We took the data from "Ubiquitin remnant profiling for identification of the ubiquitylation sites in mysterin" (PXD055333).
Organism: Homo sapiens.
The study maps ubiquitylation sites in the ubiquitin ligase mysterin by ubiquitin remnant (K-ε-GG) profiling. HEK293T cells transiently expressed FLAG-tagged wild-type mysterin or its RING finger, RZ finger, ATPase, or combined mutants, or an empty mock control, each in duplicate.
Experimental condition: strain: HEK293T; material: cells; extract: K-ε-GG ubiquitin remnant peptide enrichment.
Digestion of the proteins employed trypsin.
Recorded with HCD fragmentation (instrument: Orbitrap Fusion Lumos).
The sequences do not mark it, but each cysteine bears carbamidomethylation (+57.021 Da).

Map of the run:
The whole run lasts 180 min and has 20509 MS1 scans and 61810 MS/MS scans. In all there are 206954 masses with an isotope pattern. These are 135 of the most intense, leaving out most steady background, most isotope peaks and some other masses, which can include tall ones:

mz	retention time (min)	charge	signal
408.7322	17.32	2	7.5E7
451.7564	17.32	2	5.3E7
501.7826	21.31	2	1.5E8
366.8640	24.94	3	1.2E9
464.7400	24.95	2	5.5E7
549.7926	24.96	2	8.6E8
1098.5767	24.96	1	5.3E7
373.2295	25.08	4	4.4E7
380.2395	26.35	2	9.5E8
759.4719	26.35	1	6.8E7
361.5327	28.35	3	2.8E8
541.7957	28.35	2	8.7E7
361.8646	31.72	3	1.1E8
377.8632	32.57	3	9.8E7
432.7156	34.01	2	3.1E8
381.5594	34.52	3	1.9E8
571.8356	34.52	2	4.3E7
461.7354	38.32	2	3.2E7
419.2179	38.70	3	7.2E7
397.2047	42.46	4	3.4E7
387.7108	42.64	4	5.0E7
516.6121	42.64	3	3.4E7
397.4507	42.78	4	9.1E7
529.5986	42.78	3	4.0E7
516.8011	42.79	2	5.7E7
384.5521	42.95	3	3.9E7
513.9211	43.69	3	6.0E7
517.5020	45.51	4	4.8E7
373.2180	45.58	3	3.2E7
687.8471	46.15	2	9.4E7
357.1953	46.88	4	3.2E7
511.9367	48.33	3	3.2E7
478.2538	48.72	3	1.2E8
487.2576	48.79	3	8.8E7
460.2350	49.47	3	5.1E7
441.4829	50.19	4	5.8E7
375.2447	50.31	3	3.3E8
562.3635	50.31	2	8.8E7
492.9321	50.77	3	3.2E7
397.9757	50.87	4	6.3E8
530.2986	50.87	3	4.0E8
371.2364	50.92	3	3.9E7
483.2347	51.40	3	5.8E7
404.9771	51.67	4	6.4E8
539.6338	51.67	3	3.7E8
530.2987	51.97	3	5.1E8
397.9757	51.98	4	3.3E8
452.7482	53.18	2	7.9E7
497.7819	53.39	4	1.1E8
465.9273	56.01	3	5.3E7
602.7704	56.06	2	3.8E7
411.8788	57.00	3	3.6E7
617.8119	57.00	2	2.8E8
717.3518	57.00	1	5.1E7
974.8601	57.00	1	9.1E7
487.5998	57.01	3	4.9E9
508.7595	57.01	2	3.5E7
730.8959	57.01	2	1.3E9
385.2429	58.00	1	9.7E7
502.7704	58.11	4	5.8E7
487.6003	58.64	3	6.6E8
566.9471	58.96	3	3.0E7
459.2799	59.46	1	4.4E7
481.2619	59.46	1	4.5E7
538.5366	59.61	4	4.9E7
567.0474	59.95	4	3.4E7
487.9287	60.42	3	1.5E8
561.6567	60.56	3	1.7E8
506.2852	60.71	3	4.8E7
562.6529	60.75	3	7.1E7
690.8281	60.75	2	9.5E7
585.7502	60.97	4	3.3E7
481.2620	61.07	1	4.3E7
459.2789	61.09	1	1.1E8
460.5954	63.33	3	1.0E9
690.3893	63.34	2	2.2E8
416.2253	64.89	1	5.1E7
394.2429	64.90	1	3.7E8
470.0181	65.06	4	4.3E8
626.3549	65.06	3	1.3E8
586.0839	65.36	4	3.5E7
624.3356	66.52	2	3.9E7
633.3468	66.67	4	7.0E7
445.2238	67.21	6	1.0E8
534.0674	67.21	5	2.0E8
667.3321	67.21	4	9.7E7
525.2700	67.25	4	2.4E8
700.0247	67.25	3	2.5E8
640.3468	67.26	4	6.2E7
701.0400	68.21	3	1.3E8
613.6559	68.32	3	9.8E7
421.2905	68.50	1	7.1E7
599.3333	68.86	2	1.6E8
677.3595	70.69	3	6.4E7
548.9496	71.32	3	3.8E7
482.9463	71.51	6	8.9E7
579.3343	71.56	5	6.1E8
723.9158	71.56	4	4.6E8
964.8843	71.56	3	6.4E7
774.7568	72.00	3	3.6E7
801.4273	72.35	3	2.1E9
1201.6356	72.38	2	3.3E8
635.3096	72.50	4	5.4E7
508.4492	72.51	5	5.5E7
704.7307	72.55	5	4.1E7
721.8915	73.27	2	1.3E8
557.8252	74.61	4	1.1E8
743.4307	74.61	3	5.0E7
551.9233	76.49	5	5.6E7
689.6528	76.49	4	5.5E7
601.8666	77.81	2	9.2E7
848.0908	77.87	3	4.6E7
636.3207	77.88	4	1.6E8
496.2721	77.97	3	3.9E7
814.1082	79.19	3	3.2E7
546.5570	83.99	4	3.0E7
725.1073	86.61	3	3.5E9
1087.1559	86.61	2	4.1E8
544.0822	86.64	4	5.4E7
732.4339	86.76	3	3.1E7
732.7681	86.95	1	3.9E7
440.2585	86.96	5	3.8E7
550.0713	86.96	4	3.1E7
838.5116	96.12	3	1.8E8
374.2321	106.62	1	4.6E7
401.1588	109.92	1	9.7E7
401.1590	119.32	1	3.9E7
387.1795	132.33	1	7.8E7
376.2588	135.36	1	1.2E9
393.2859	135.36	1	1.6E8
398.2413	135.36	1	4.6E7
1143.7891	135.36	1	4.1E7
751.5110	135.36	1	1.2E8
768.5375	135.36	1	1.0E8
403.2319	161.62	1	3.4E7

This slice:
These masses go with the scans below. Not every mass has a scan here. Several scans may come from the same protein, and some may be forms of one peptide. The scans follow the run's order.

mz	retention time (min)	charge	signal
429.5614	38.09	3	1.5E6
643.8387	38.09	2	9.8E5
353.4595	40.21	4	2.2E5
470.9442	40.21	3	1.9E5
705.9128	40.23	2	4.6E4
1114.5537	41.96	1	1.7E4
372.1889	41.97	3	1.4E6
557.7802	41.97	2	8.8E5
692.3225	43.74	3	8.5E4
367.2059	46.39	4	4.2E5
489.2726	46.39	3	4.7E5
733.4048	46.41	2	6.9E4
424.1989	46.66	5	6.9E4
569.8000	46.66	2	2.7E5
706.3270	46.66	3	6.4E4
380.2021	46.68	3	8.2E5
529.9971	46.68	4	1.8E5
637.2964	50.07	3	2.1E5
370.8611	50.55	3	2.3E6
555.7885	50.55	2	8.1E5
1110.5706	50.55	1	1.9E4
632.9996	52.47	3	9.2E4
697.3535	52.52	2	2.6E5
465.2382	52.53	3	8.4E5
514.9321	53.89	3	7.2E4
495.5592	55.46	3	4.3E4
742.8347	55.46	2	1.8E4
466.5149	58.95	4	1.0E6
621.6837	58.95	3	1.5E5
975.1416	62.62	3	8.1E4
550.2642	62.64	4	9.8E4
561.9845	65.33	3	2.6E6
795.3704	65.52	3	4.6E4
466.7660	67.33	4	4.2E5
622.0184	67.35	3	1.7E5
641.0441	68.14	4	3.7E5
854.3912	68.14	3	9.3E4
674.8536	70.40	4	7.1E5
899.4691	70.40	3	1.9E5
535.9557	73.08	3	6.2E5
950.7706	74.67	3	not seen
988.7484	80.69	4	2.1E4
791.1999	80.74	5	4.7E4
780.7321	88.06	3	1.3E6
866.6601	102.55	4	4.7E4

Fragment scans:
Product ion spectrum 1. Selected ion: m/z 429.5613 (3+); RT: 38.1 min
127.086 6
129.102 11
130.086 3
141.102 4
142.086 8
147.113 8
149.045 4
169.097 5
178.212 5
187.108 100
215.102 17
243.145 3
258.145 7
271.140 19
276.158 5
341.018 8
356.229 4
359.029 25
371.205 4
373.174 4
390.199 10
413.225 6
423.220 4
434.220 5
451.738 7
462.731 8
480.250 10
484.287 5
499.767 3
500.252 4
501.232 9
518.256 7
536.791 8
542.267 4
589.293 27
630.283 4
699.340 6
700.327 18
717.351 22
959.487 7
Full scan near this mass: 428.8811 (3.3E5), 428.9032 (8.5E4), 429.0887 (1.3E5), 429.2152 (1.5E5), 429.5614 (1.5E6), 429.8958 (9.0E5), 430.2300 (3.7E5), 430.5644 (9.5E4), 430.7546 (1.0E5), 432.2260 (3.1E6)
Sequence: DVIK[GG]QAQNEK
Estimated confidence: 99%
Labelled peaks: 147.113: y1 | 276.158: y2 | 390.199: y3 | 518.256: y4 | 589.293: y5 | 717.351: y6 | 959.487: y7 | 480.250: y7^2 | 536.791: y8^2 | 215.102: b2 | 129.102: y1-H2O | 130.086: y1-NH3 | 258.145: y2-H2O | 373.174: y3-NH3 | 501.232: y4-NH3 | 699.340: y6-H2O | 700.327: y6-NH3 | 187.108: a2 | 356.229: int IK[GG] | 371.205: int K[GG]Q | 484.287: int IK[GG]Q

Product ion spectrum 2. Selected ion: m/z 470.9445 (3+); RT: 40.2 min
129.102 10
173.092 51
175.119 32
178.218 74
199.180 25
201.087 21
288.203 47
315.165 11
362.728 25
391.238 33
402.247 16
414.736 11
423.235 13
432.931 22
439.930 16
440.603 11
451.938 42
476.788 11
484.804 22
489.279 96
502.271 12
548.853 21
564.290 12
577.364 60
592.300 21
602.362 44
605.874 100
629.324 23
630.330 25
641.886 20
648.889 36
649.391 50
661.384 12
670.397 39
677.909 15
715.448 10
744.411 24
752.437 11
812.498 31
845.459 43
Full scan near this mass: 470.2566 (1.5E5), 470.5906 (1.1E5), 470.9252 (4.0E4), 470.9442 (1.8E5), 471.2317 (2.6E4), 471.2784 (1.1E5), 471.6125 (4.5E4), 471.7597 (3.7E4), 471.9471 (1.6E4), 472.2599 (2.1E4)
Sequence: AEK[GG]RPILSVQR
Estimated confidence: 99%
Labelled peaks: 175.119: y1 | 402.247: y3 | 489.279: y4 | 602.362: y5 | 715.448: y6 | 812.498: y7 | 484.804: y8^2 | 605.874: y9^2 | 670.397: y10^2 | 201.087: b2 | 661.384: y10-H2O^2 | 173.092: a2 | 315.165: int SVQ

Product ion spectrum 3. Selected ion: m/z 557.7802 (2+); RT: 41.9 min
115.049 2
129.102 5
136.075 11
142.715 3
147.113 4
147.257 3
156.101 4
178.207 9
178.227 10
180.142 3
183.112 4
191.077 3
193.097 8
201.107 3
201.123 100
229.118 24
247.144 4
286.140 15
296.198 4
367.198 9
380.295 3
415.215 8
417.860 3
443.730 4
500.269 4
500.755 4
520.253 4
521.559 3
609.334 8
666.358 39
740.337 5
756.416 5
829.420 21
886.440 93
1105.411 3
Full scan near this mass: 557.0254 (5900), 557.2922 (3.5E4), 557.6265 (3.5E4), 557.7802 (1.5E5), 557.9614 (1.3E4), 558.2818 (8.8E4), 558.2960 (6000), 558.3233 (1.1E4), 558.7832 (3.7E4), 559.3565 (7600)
Sequence: DLGYGK[GG]GYK
Estimated confidence: 99%
Labelled peaks: 147.113: y1 | 367.198: y3 | 609.334: y4 | 666.358: y5 | 829.420: y6 | 415.215: y6^2 | 886.440: y7 | 443.730: y7^2 | 500.269: y8^2 | 229.118: b2 | 286.140: b3 | 129.102: y1-H2O | 201.123: a2 | 520.253: int GYGK[GG] | 136.075: immonium Y

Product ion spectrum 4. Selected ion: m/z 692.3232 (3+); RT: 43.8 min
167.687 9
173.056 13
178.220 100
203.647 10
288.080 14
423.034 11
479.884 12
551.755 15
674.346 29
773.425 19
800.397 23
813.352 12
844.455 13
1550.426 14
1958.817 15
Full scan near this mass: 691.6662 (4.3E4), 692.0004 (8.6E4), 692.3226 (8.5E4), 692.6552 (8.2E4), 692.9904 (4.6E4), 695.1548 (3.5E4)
Sequence: DGDSTSTLEEHSEGK[GG]QIK
Estimated confidence: 55%
Labelled peaks: 800.397: y13^2 | 173.056: b2 | 288.080: b3

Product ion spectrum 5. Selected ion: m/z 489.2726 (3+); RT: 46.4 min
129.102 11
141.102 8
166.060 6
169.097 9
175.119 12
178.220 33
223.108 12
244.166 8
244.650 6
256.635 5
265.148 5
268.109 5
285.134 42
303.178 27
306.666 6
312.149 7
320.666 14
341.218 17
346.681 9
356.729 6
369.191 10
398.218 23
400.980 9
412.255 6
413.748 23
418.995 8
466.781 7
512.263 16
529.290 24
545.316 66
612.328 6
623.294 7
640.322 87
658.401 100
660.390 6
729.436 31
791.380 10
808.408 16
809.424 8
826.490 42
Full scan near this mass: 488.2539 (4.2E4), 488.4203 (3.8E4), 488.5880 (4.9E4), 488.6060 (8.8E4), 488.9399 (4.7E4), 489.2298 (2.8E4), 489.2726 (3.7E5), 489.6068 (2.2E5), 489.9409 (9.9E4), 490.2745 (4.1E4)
Sequence: FHINQPALK[GG]QR
Estimated confidence: 99%
Labelled peaks: 175.119: y1 | 303.178: y2 | 545.316: y3 | 658.401: y4 | 729.436: y5 | 826.490: y6 | 413.748: y6^2 | 285.134: b2 | 398.218: b3 | 512.263: b4 | 256.635: b4^2 | 640.322: b5 | 320.666: b5^2 | 369.191: b6^2 | 808.408: b7 | 623.294: b5-NH3 | 312.149: b5-NH3^2 | 791.380: b7-NH3 | 612.328: a5 | 141.102: int PA-CO | 169.097: int PA

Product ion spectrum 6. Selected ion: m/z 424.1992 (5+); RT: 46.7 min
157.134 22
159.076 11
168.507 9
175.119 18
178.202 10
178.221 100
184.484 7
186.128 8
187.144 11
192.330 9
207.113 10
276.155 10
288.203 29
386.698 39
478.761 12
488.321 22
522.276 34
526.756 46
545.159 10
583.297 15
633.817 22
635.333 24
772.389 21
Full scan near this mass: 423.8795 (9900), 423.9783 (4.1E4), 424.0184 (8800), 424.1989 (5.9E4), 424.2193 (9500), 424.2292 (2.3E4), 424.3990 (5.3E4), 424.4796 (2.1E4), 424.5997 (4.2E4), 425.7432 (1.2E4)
Sequence: AGEEHYNCISALHK[GG]SMR
Estimated confidence: 90%
Labelled peaks: 175.119: y1 | 635.333: y4 | 772.389: y5 | 386.698: y5^2 | 478.761: y7^2 | 522.276: y8^2

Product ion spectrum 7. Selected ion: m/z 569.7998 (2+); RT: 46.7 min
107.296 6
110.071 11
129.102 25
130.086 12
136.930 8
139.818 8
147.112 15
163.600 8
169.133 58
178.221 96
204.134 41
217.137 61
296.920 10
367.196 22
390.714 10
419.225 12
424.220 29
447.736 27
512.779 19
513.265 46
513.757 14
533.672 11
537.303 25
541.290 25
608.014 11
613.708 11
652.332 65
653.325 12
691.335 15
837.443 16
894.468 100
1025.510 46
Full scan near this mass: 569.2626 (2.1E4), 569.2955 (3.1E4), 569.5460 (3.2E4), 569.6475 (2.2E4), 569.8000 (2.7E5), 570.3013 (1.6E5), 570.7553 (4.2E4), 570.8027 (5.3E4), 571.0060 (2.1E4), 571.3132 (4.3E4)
Sequence: LMK[GG]DLGYGK
Estimated confidence: 99%
Labelled peaks: 147.112: y1 | 204.134: y2 | 367.196: y3 | 424.220: y4 | 537.303: y5 | 652.332: y6 | 894.468: y7 | 447.736: y7^2 | 1025.510: y8 | 513.265: y8^2 | 129.102: y1-H2O | 130.086: y1-NH3 | 217.137: a2

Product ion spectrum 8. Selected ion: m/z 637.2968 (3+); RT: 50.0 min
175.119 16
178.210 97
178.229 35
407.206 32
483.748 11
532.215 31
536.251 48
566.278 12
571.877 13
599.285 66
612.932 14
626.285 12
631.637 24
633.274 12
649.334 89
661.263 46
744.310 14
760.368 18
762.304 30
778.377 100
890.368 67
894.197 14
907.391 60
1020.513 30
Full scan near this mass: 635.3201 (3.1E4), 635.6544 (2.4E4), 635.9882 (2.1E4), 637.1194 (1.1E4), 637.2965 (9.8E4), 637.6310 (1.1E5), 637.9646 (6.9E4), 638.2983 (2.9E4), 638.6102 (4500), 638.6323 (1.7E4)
Sequence: RMEDETQK[GG]ELETMR
Estimated confidence: 99%
Labelled peaks: 175.119: y1 | 407.206: y3 | 536.251: y4 | 649.334: y5 | 778.377: y6 | 1020.513: y7 | 532.215: b4 | 661.263: b5 | 762.304: b6 | 890.368: b7 | 760.368: y6-H2O | 566.278: y8-NH3^2

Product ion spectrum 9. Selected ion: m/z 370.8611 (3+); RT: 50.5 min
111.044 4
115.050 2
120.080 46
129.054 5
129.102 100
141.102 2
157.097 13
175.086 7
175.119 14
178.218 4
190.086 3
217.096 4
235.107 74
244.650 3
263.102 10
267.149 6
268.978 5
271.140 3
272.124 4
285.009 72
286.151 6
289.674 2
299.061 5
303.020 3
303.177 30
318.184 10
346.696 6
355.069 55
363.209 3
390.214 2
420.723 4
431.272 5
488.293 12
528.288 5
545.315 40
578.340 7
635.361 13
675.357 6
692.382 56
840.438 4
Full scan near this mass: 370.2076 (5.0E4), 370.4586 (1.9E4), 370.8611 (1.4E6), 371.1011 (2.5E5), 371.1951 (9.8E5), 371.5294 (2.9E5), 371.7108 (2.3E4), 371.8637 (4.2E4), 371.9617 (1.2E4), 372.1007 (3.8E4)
Sequence: GVDFFK[GG]QR
Estimated confidence: 99%
Labelled peaks: 175.119: y1 | 303.177: y2 | 545.315: y3 | 692.382: y4 | 346.696: y4^2 | 157.097: b2 | 272.124: b3 | 286.151: y2-NH3 | 528.288: y3-NH3 | 675.357: y4-NH3 | 129.102: a2 | 235.107: int DF-CO | 263.102: int DF | 390.214: int FK[GG] | 120.080: immonium F

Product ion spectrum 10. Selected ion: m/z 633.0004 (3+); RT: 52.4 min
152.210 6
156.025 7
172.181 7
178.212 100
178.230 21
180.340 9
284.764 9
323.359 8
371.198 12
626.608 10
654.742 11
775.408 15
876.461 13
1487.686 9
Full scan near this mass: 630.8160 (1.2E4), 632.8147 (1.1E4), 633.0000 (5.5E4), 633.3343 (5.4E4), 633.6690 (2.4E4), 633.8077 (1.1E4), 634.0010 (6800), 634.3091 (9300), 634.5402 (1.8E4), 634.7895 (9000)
Sequence: ALK[GG]QYTTTTCVQLQK
Estimated confidence: 60%
Labelled peaks: 775.408: y6 | 876.461: y7

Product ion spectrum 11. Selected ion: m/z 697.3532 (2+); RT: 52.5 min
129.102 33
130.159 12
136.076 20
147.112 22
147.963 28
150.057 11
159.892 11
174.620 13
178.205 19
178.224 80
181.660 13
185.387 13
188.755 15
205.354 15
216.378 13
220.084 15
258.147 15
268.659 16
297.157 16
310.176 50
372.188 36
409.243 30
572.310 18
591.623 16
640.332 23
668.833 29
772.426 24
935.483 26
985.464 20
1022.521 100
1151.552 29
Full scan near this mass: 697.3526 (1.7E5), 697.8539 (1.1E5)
Sequence: K[GG]ESYSIYVYK
Estimated confidence: 99%
Labelled peaks: 147.112: y1 | 310.176: y2 | 409.243: y3 | 572.310: y4 | 772.426: y6 | 935.483: y7 | 1022.521: y8 | 1151.552: y9 | 372.188: b2 | 985.464: b7 | 129.102: y1-H2O | 136.076: immonium Y

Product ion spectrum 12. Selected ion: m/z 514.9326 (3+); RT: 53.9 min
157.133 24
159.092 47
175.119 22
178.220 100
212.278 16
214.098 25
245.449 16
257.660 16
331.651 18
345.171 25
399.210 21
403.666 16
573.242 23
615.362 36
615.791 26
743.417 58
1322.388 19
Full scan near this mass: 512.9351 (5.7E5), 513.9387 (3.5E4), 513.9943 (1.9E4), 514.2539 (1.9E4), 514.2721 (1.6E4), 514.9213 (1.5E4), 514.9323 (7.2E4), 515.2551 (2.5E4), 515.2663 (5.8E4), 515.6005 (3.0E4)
Sequence: WWAEVQQTPK[GG]R
Estimated confidence: 99%
Labelled peaks: 175.119: y1 | 257.660: y3^2 | 615.362: y4 | 743.417: y5 | 573.242: b4 | 345.171: a2 | 159.092: immonium W

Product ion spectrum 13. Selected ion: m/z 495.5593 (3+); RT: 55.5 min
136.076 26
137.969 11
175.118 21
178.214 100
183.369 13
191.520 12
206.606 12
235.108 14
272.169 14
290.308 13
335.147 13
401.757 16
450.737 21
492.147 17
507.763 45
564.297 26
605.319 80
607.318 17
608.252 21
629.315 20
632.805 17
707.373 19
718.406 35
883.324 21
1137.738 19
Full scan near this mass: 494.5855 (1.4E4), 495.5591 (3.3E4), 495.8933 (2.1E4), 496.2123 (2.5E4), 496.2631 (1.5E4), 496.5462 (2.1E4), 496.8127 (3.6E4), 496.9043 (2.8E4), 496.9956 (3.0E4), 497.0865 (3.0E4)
Sequence: DDNM[Oxidation]FQIGK[GG]MR
Estimated confidence: 90%
Labelled peaks: 175.118: y1 | 605.319: y4 | 718.406: y5 | 492.147: b4

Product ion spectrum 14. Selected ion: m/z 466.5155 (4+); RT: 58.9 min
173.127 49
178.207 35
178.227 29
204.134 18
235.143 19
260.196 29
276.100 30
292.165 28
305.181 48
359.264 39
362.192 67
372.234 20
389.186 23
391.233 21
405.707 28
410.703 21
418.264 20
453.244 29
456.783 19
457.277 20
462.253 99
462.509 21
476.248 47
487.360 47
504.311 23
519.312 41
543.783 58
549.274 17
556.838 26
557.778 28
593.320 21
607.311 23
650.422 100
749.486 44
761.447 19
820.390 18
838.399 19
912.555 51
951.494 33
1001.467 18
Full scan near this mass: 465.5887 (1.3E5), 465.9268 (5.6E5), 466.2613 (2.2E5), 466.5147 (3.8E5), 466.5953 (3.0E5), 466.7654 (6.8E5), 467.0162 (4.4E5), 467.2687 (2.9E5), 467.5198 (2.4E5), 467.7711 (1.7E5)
Sequence: SRKESYSIYVYKVLK
Estimated confidence: 99%
Labelled peaks: 260.196: y2 | 359.264: y3 | 487.360: y4 | 650.422: y5 | 749.486: y6 | 912.555: y7 | 456.783: y7^2 | 556.838: y9^2 | 372.234: b3 | 838.399: b7 | 951.494: b8 | 476.248: b8^2 | 557.778: b9^2 | 607.311: b10^2 | 820.390: b7-H2O | 410.703: b7-H2O^2 | 462.253: p-NH3^4 | 292.165: int YK | 391.233: int VYK

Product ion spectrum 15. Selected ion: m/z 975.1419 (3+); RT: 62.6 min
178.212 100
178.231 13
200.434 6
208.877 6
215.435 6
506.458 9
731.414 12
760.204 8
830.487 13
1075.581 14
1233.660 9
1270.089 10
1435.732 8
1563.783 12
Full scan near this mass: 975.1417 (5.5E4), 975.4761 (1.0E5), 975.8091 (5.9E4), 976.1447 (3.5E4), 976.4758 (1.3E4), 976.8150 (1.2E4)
Sequence: LATTACTLGDGEAVGADSGTSSAVSLK[GG]NR
Estimated confidence: 60%
Labelled peaks: 731.414: y5 | 830.487: y6 | 1075.581: y9 | 1233.660: y11 | 1435.732: y13 | 1563.783: y15

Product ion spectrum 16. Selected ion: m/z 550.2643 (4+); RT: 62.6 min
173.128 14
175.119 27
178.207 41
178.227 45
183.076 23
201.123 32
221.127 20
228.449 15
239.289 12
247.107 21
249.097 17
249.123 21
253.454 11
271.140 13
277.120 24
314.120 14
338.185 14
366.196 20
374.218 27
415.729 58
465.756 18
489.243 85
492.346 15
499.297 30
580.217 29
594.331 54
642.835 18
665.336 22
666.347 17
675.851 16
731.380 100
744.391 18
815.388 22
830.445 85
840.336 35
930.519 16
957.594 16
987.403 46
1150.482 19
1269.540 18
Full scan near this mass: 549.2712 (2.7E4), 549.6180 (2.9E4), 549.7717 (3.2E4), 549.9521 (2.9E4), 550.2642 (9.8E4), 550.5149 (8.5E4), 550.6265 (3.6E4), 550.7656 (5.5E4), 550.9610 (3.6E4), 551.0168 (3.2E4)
Sequence: EAMEHPYFYTVVK[GG]DQAR
Estimated confidence: 90%
Labelled peaks: 175.119: y1 | 374.218: y3 | 489.243: y4 | 731.380: y5 | 366.196: y5^2 | 830.445: y6 | 415.729: y6^2 | 1269.540: b10 | 183.076: b2-H2O | 314.120: b3-H2O | 580.217: b5-H2O | 840.336: b7-H2O | 987.403: b8-H2O | 1150.482: b9-H2O | 173.128: int TV-CO | 201.123: int TV

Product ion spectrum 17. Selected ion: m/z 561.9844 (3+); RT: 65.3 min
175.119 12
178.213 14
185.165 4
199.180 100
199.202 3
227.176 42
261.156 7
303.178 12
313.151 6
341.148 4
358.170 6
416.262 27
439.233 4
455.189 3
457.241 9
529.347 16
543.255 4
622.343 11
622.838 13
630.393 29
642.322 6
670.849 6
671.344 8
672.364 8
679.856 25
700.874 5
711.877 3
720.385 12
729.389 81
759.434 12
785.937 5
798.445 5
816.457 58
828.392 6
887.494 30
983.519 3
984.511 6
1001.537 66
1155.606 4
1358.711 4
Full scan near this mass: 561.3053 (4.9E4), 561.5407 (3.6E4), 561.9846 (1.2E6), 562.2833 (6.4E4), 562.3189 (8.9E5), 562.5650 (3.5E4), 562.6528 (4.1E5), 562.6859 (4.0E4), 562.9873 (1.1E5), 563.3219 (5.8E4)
Sequence: no reliable match

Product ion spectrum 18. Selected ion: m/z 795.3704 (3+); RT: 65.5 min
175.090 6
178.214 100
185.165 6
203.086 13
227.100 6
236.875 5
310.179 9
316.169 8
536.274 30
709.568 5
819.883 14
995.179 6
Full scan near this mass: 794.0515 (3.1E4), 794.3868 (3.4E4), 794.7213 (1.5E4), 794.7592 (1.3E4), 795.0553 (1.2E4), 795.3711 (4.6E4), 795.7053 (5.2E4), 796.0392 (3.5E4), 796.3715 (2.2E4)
Sequence: MAIVESDPEEENYK[GG]VPEYK
Estimated confidence: 90%
Labelled peaks: 310.179: y2 | 536.274: y4 | 819.883: y12^2 | 203.086: b2 | 316.169: b3 | 175.090: a2

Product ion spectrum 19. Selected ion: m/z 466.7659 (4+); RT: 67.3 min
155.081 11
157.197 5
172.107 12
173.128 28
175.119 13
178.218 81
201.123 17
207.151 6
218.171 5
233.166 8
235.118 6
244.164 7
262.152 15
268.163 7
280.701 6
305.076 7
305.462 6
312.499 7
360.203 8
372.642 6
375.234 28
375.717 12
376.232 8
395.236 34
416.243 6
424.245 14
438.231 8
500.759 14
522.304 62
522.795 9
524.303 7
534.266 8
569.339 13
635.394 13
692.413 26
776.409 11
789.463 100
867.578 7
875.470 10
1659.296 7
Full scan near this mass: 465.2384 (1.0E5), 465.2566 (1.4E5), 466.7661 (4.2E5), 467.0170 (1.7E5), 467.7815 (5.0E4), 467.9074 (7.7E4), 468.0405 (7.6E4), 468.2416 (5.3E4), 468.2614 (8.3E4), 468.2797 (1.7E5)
Sequence: VTPHGLEK[GG]VPGIFISR
Estimated confidence: 99%
Labelled peaks: 175.119: y1 | 262.152: y2 | 375.234: y3 | 522.304: y4 | 635.394: y5 | 692.413: y6 | 789.463: y7 | 395.236: y7^2 | 201.123: b2 | 173.128: a2 | 155.081: int PG | 235.118: int PH | 534.266: int PHGLE | 776.409: int PHGLEK[GG]

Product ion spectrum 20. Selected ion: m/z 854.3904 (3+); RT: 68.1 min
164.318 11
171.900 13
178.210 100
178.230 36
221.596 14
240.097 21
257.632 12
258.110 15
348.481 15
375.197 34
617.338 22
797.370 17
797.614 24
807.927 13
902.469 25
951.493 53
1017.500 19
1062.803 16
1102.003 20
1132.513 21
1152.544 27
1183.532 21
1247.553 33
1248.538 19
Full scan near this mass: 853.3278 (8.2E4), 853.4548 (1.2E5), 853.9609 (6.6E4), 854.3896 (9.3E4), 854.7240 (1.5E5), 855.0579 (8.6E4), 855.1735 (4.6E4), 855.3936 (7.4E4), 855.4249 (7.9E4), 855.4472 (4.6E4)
Sequence: EQTTVDHFWGLDDDGDLK[GG]GGNK
Estimated confidence: 90%
Labelled peaks: 375.197: y4 | 617.338: y5 | 902.469: y8 | 1017.500: y9 | 1132.513: y10 | 1247.553: y11 | 1102.003: y19^2 | 1152.544: y20^2 | 258.110: b2 | 240.097: b2-H2O | 1183.532: b10-H2O

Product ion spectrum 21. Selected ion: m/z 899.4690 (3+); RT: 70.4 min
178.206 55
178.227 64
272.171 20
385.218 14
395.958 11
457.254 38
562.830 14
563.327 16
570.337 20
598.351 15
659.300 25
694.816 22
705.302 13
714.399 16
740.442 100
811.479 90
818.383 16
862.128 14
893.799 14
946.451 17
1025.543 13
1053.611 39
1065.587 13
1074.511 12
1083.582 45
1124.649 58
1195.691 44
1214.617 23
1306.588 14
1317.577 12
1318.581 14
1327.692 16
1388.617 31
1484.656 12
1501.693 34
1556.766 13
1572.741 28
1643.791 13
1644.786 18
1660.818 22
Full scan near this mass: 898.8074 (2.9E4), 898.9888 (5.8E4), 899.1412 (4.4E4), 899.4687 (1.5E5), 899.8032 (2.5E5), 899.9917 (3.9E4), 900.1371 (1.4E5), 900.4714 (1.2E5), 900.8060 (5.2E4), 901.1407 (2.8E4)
Sequence: FQEYHIQQNEALAAK[GG]AGLLGQPR
Estimated confidence: 99%
Labelled peaks: 272.171: y2 | 457.254: y4 | 570.337: y5 | 740.442: y7 | 811.479: y8 | 1053.611: y9 | 1124.649: y10 | 562.830: y10^2 | 1195.691: y11 | 598.351: y11^2 | 705.302: b5 | 818.383: b6 | 946.451: b7 | 1074.511: b8 | 1317.577: b10 | 659.300: b10^2 | 1388.617: b11 | 694.816: b11^2 | 1501.693: b12 | 1572.741: b13 | 1643.791: b14 | 1484.656: b12-NH3 | 893.799: p-NH3^3 | 385.218: int AAK[GG] | 563.327: y10^2+i | 1318.581: b10+i | 1644.786: b14+i

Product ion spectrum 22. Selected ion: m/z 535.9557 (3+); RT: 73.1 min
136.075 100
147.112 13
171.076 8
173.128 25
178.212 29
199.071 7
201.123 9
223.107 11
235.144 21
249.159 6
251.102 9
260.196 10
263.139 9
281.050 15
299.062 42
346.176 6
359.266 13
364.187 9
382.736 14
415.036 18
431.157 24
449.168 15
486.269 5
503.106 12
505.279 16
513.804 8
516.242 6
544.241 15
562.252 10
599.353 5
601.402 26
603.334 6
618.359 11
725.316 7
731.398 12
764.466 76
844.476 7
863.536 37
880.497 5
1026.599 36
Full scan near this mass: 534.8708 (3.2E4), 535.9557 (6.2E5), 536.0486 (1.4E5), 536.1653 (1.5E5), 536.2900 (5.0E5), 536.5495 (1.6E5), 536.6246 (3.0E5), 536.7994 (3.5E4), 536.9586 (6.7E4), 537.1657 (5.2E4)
Sequence: ESYSIYVYK[GG]VLK
Estimated confidence: 99%
Labelled peaks: 147.112: y1 | 260.196: y2 | 359.266: y3 | 601.402: y4 | 764.466: y5 | 382.736: y5^2 | 863.536: y6 | 1026.599: y7 | 513.804: y7^2 | 199.071: b2-H2O | 449.168: b4-H2O | 562.252: b5-H2O | 725.316: b6-H2O | 173.128: int SI-CO | 201.123: int SI | 223.107: int SY-CO | 235.144: int YV-CO | 251.102: int SY | 263.139: int YV | 346.176: int YSI-H2O | 364.187: int YSI | 505.279: int VYK[GG] | 618.359: int YK[GG]VL | 136.075: immonium Y

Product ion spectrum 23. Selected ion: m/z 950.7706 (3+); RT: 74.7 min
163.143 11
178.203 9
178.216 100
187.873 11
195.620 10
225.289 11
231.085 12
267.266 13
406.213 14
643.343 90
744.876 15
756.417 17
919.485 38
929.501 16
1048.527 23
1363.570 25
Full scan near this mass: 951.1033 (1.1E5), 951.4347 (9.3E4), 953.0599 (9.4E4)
Sequence: GYK[GG]YNPM[Oxidation]YSEPVDQEYLPEELR
Estimated confidence: 60%
Labelled peaks: 643.343: y5 | 756.417: y6 | 919.485: y7 | 1048.527: y8 | 1363.570: b10

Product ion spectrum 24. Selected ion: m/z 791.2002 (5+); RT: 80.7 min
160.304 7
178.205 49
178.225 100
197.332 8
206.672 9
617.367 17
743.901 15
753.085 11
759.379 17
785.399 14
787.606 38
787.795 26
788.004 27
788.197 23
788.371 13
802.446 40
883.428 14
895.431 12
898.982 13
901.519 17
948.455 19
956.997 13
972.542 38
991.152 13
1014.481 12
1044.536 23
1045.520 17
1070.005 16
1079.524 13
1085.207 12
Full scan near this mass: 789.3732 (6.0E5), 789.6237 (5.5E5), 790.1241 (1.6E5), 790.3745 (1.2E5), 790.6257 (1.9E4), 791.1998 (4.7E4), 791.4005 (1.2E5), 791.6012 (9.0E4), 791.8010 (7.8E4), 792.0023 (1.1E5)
Sequence: QMLQGKPLADTM[Oxidation]RPDTLQDYFGQSK[GG]AVGQDTLLR
Estimated confidence: 30%
Could also be: QM[Oxidation]LQGKPLADTMRPDTLQDYFGQSK[GG]AVGQDTLLR [25%]
Too few site-determining ions to place the modification firmly.
Labelled peaks under the best match: 617.367: y5 | 802.446: y7 | 901.519: y8 | 972.542: y9 | 743.901: y13^2 | 898.982: y15^2 | 956.997: b17^2 | 948.455: b17-NH3^2 | 1070.005: b19-NH3^2 | 787.606: p-H2O^5 | 787.795: p-NH3^5

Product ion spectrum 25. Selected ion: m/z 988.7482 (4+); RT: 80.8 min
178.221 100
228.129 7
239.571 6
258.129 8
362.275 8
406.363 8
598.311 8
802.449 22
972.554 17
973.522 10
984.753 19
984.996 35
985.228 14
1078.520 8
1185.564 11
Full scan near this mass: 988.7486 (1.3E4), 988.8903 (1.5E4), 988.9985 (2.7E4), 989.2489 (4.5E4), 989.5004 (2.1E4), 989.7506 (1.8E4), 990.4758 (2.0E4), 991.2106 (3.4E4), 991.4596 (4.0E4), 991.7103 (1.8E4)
Sequence: QMLQGKPLADTM[Oxidation]RPDTLQDYFGQSK[GG]AVGQDTLLR
Estimated confidence: 25%
Could also be: QM[Oxidation]LQGKPLADTMRPDTLQDYFGQSK[GG]AVGQDTLLR [25%]; QM[Oxidation]LQGK[GG]PLADTMRPDTLQDYFGQSKAVGQDTLLR [10%]
Too few site-determining ions to place the modification firmly.
Labelled peaks under the best match: 802.449: y7 | 972.554: y9 | 1078.520: b19^2

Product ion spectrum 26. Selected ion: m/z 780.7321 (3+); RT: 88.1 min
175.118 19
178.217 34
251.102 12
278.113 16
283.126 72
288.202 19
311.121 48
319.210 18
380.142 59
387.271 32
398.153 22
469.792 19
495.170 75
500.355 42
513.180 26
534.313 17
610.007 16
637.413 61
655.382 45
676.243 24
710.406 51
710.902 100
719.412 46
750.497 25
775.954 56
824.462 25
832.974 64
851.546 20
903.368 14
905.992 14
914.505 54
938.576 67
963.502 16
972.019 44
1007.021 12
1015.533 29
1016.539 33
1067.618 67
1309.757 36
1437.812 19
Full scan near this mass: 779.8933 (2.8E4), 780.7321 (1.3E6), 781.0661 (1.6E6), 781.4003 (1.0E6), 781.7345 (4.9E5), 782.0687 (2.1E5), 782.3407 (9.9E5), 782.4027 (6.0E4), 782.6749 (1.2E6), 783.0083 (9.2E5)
Sequence: no reliable match

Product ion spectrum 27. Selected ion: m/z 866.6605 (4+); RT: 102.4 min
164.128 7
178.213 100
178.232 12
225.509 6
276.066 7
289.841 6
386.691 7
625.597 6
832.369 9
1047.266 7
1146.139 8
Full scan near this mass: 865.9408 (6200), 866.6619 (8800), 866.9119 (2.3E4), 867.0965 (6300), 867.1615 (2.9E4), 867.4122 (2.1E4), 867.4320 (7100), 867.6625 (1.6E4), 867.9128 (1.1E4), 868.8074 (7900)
Sequence: DCTVEMPILK[GG]DLATVAFCDAQSTQEIHEK
Estimated confidence: 55%
Labelled peaks: 832.369: y14^2 | 276.066: b2

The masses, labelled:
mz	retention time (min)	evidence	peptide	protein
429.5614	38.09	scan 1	DVIK[GG]QAQNEK	WRNIP1
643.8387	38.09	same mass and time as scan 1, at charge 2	DVIK[GG]QAQNEK	WRNIP1
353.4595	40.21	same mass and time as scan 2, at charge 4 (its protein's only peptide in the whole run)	AEK[GG]RPILSVQR	TMEM104 (rests on one peptide)
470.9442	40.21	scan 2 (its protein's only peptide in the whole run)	AEK[GG]RPILSVQR	TMEM104 (rests on one peptide)
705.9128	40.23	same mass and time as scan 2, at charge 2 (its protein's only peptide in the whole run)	AEK[GG]RPILSVQR	TMEM104 (rests on one peptide)
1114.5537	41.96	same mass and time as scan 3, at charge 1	DLGYGK[GG]GYK	WRNIP1
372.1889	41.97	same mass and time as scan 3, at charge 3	DLGYGK[GG]GYK	WRNIP1
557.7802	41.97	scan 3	DLGYGK[GG]GYK	WRNIP1
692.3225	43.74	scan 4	DGDSTSTLEEHSEGK[GG]QIK (uncertain)	HTT, if the peptide is right
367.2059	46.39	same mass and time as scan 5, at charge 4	FHINQPALK[GG]QR	ATAD1
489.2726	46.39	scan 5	FHINQPALK[GG]QR	ATAD1
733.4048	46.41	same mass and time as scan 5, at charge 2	FHINQPALK[GG]QR	ATAD1
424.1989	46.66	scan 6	AGEEHYNCISALHK[GG]SMR	WRNIP1
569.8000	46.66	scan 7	LMK[GG]DLGYGK	WRNIP1
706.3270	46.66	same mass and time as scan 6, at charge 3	AGEEHYNCISALHK[GG]SMR	WRNIP1
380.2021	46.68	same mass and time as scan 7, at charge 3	LMK[GG]DLGYGK	WRNIP1
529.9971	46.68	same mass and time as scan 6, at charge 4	AGEEHYNCISALHK[GG]SMR	WRNIP1
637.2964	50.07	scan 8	RMEDETQK[GG]ELETMR	PITPNB
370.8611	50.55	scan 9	GVDFFK[GG]QR	WRNIP1
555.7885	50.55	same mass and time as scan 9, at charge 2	GVDFFK[GG]QR	WRNIP1
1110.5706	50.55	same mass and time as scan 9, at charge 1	GVDFFK[GG]QR	WRNIP1
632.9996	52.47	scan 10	ALK[GG]QYTTTTCVQLQK (uncertain)	HTT, if the peptide is right
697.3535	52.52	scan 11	K[GG]ESYSIYVYK	H2BC17 (or a close relative)
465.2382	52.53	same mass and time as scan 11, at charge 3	K[GG]ESYSIYVYK	H2BC17 (or a close relative)
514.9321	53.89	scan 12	WWAEVQQTPK[GG]R	HTT
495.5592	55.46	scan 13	DDNM[Oxidation]FQIGK[GG]MR	SUB1
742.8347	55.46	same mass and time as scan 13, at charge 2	DDNM[Oxidation]FQIGK[GG]MR	SUB1
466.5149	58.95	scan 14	SRKESYSIYVYKVLK	H2BC17 (or a close relative)
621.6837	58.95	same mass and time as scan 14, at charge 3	SRKESYSIYVYKVLK	H2BC17 (or a close relative)
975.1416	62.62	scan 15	LATTACTLGDGEAVGADSGTSSAVSLK[GG]NR (uncertain)	SUN1, if the peptide is right
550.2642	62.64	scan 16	EAMEHPYFYTVVK[GG]DQAR	CSNK2A1 (or a close relative)
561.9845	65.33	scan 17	unknown	-
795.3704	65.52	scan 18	MAIVESDPEEENYK[GG]VPEYK	VPS13A
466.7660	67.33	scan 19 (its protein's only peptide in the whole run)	VTPHGLEK[GG]VPGIFISR	PARD6B (or a close relative) (rests on one peptide)
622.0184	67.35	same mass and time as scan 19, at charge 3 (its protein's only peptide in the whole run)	VTPHGLEK[GG]VPGIFISR	PARD6B (or a close relative) (rests on one peptide)
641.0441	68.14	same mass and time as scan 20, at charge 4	EQTTVDHFWGLDDDGDLK[GG]GGNK	SUN1
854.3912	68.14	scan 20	EQTTVDHFWGLDDDGDLK[GG]GGNK	SUN1
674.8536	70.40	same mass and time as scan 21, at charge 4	FQEYHIQQNEALAAK[GG]AGLLGQPR	TIMM9
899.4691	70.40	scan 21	FQEYHIQQNEALAAK[GG]AGLLGQPR	TIMM9
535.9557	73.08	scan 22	ESYSIYVYK[GG]VLK	H2BC17 (or a close relative)
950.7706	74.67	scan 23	GYK[GG]YNPM[Oxidation]YSEPVDQEYLPEELR (uncertain)	WRNIP1, if the peptide is right
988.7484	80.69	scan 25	QMLQGKPLADTM[Oxidation]RPDTLQDYFGQSK[GG]AVGQDTLLR (only a guess)	WRNIP1, if the peptide is right
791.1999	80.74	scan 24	QMLQGKPLADTM[Oxidation]RPDTLQDYFGQSK[GG]AVGQDTLLR (only a guess)	WRNIP1, if the peptide is right
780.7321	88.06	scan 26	unknown	-
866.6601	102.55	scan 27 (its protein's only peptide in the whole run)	DCTVEMPILK[GG]DLATVAFCDAQSTQEIHEK (uncertain)	CTBP2, if the peptide is right (rests on one peptide)

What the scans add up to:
- Scans 1, 3, 6, 7 and 9: 5 peptides of ATPase WRNIP1 (WRNIP1, Q96S55). These scans cover residues 307-316, 495-511, 625-636 and 656-663 of its 665 residues. Scans 23, 24 and 25 may belong here too.
- Scans 11, 14 and 22: 3 peptides of Histone H2B type 1-O (H2BC17, P23527). These scans cover residues 33-47 of its 126 residues. Each could also come from a close relative.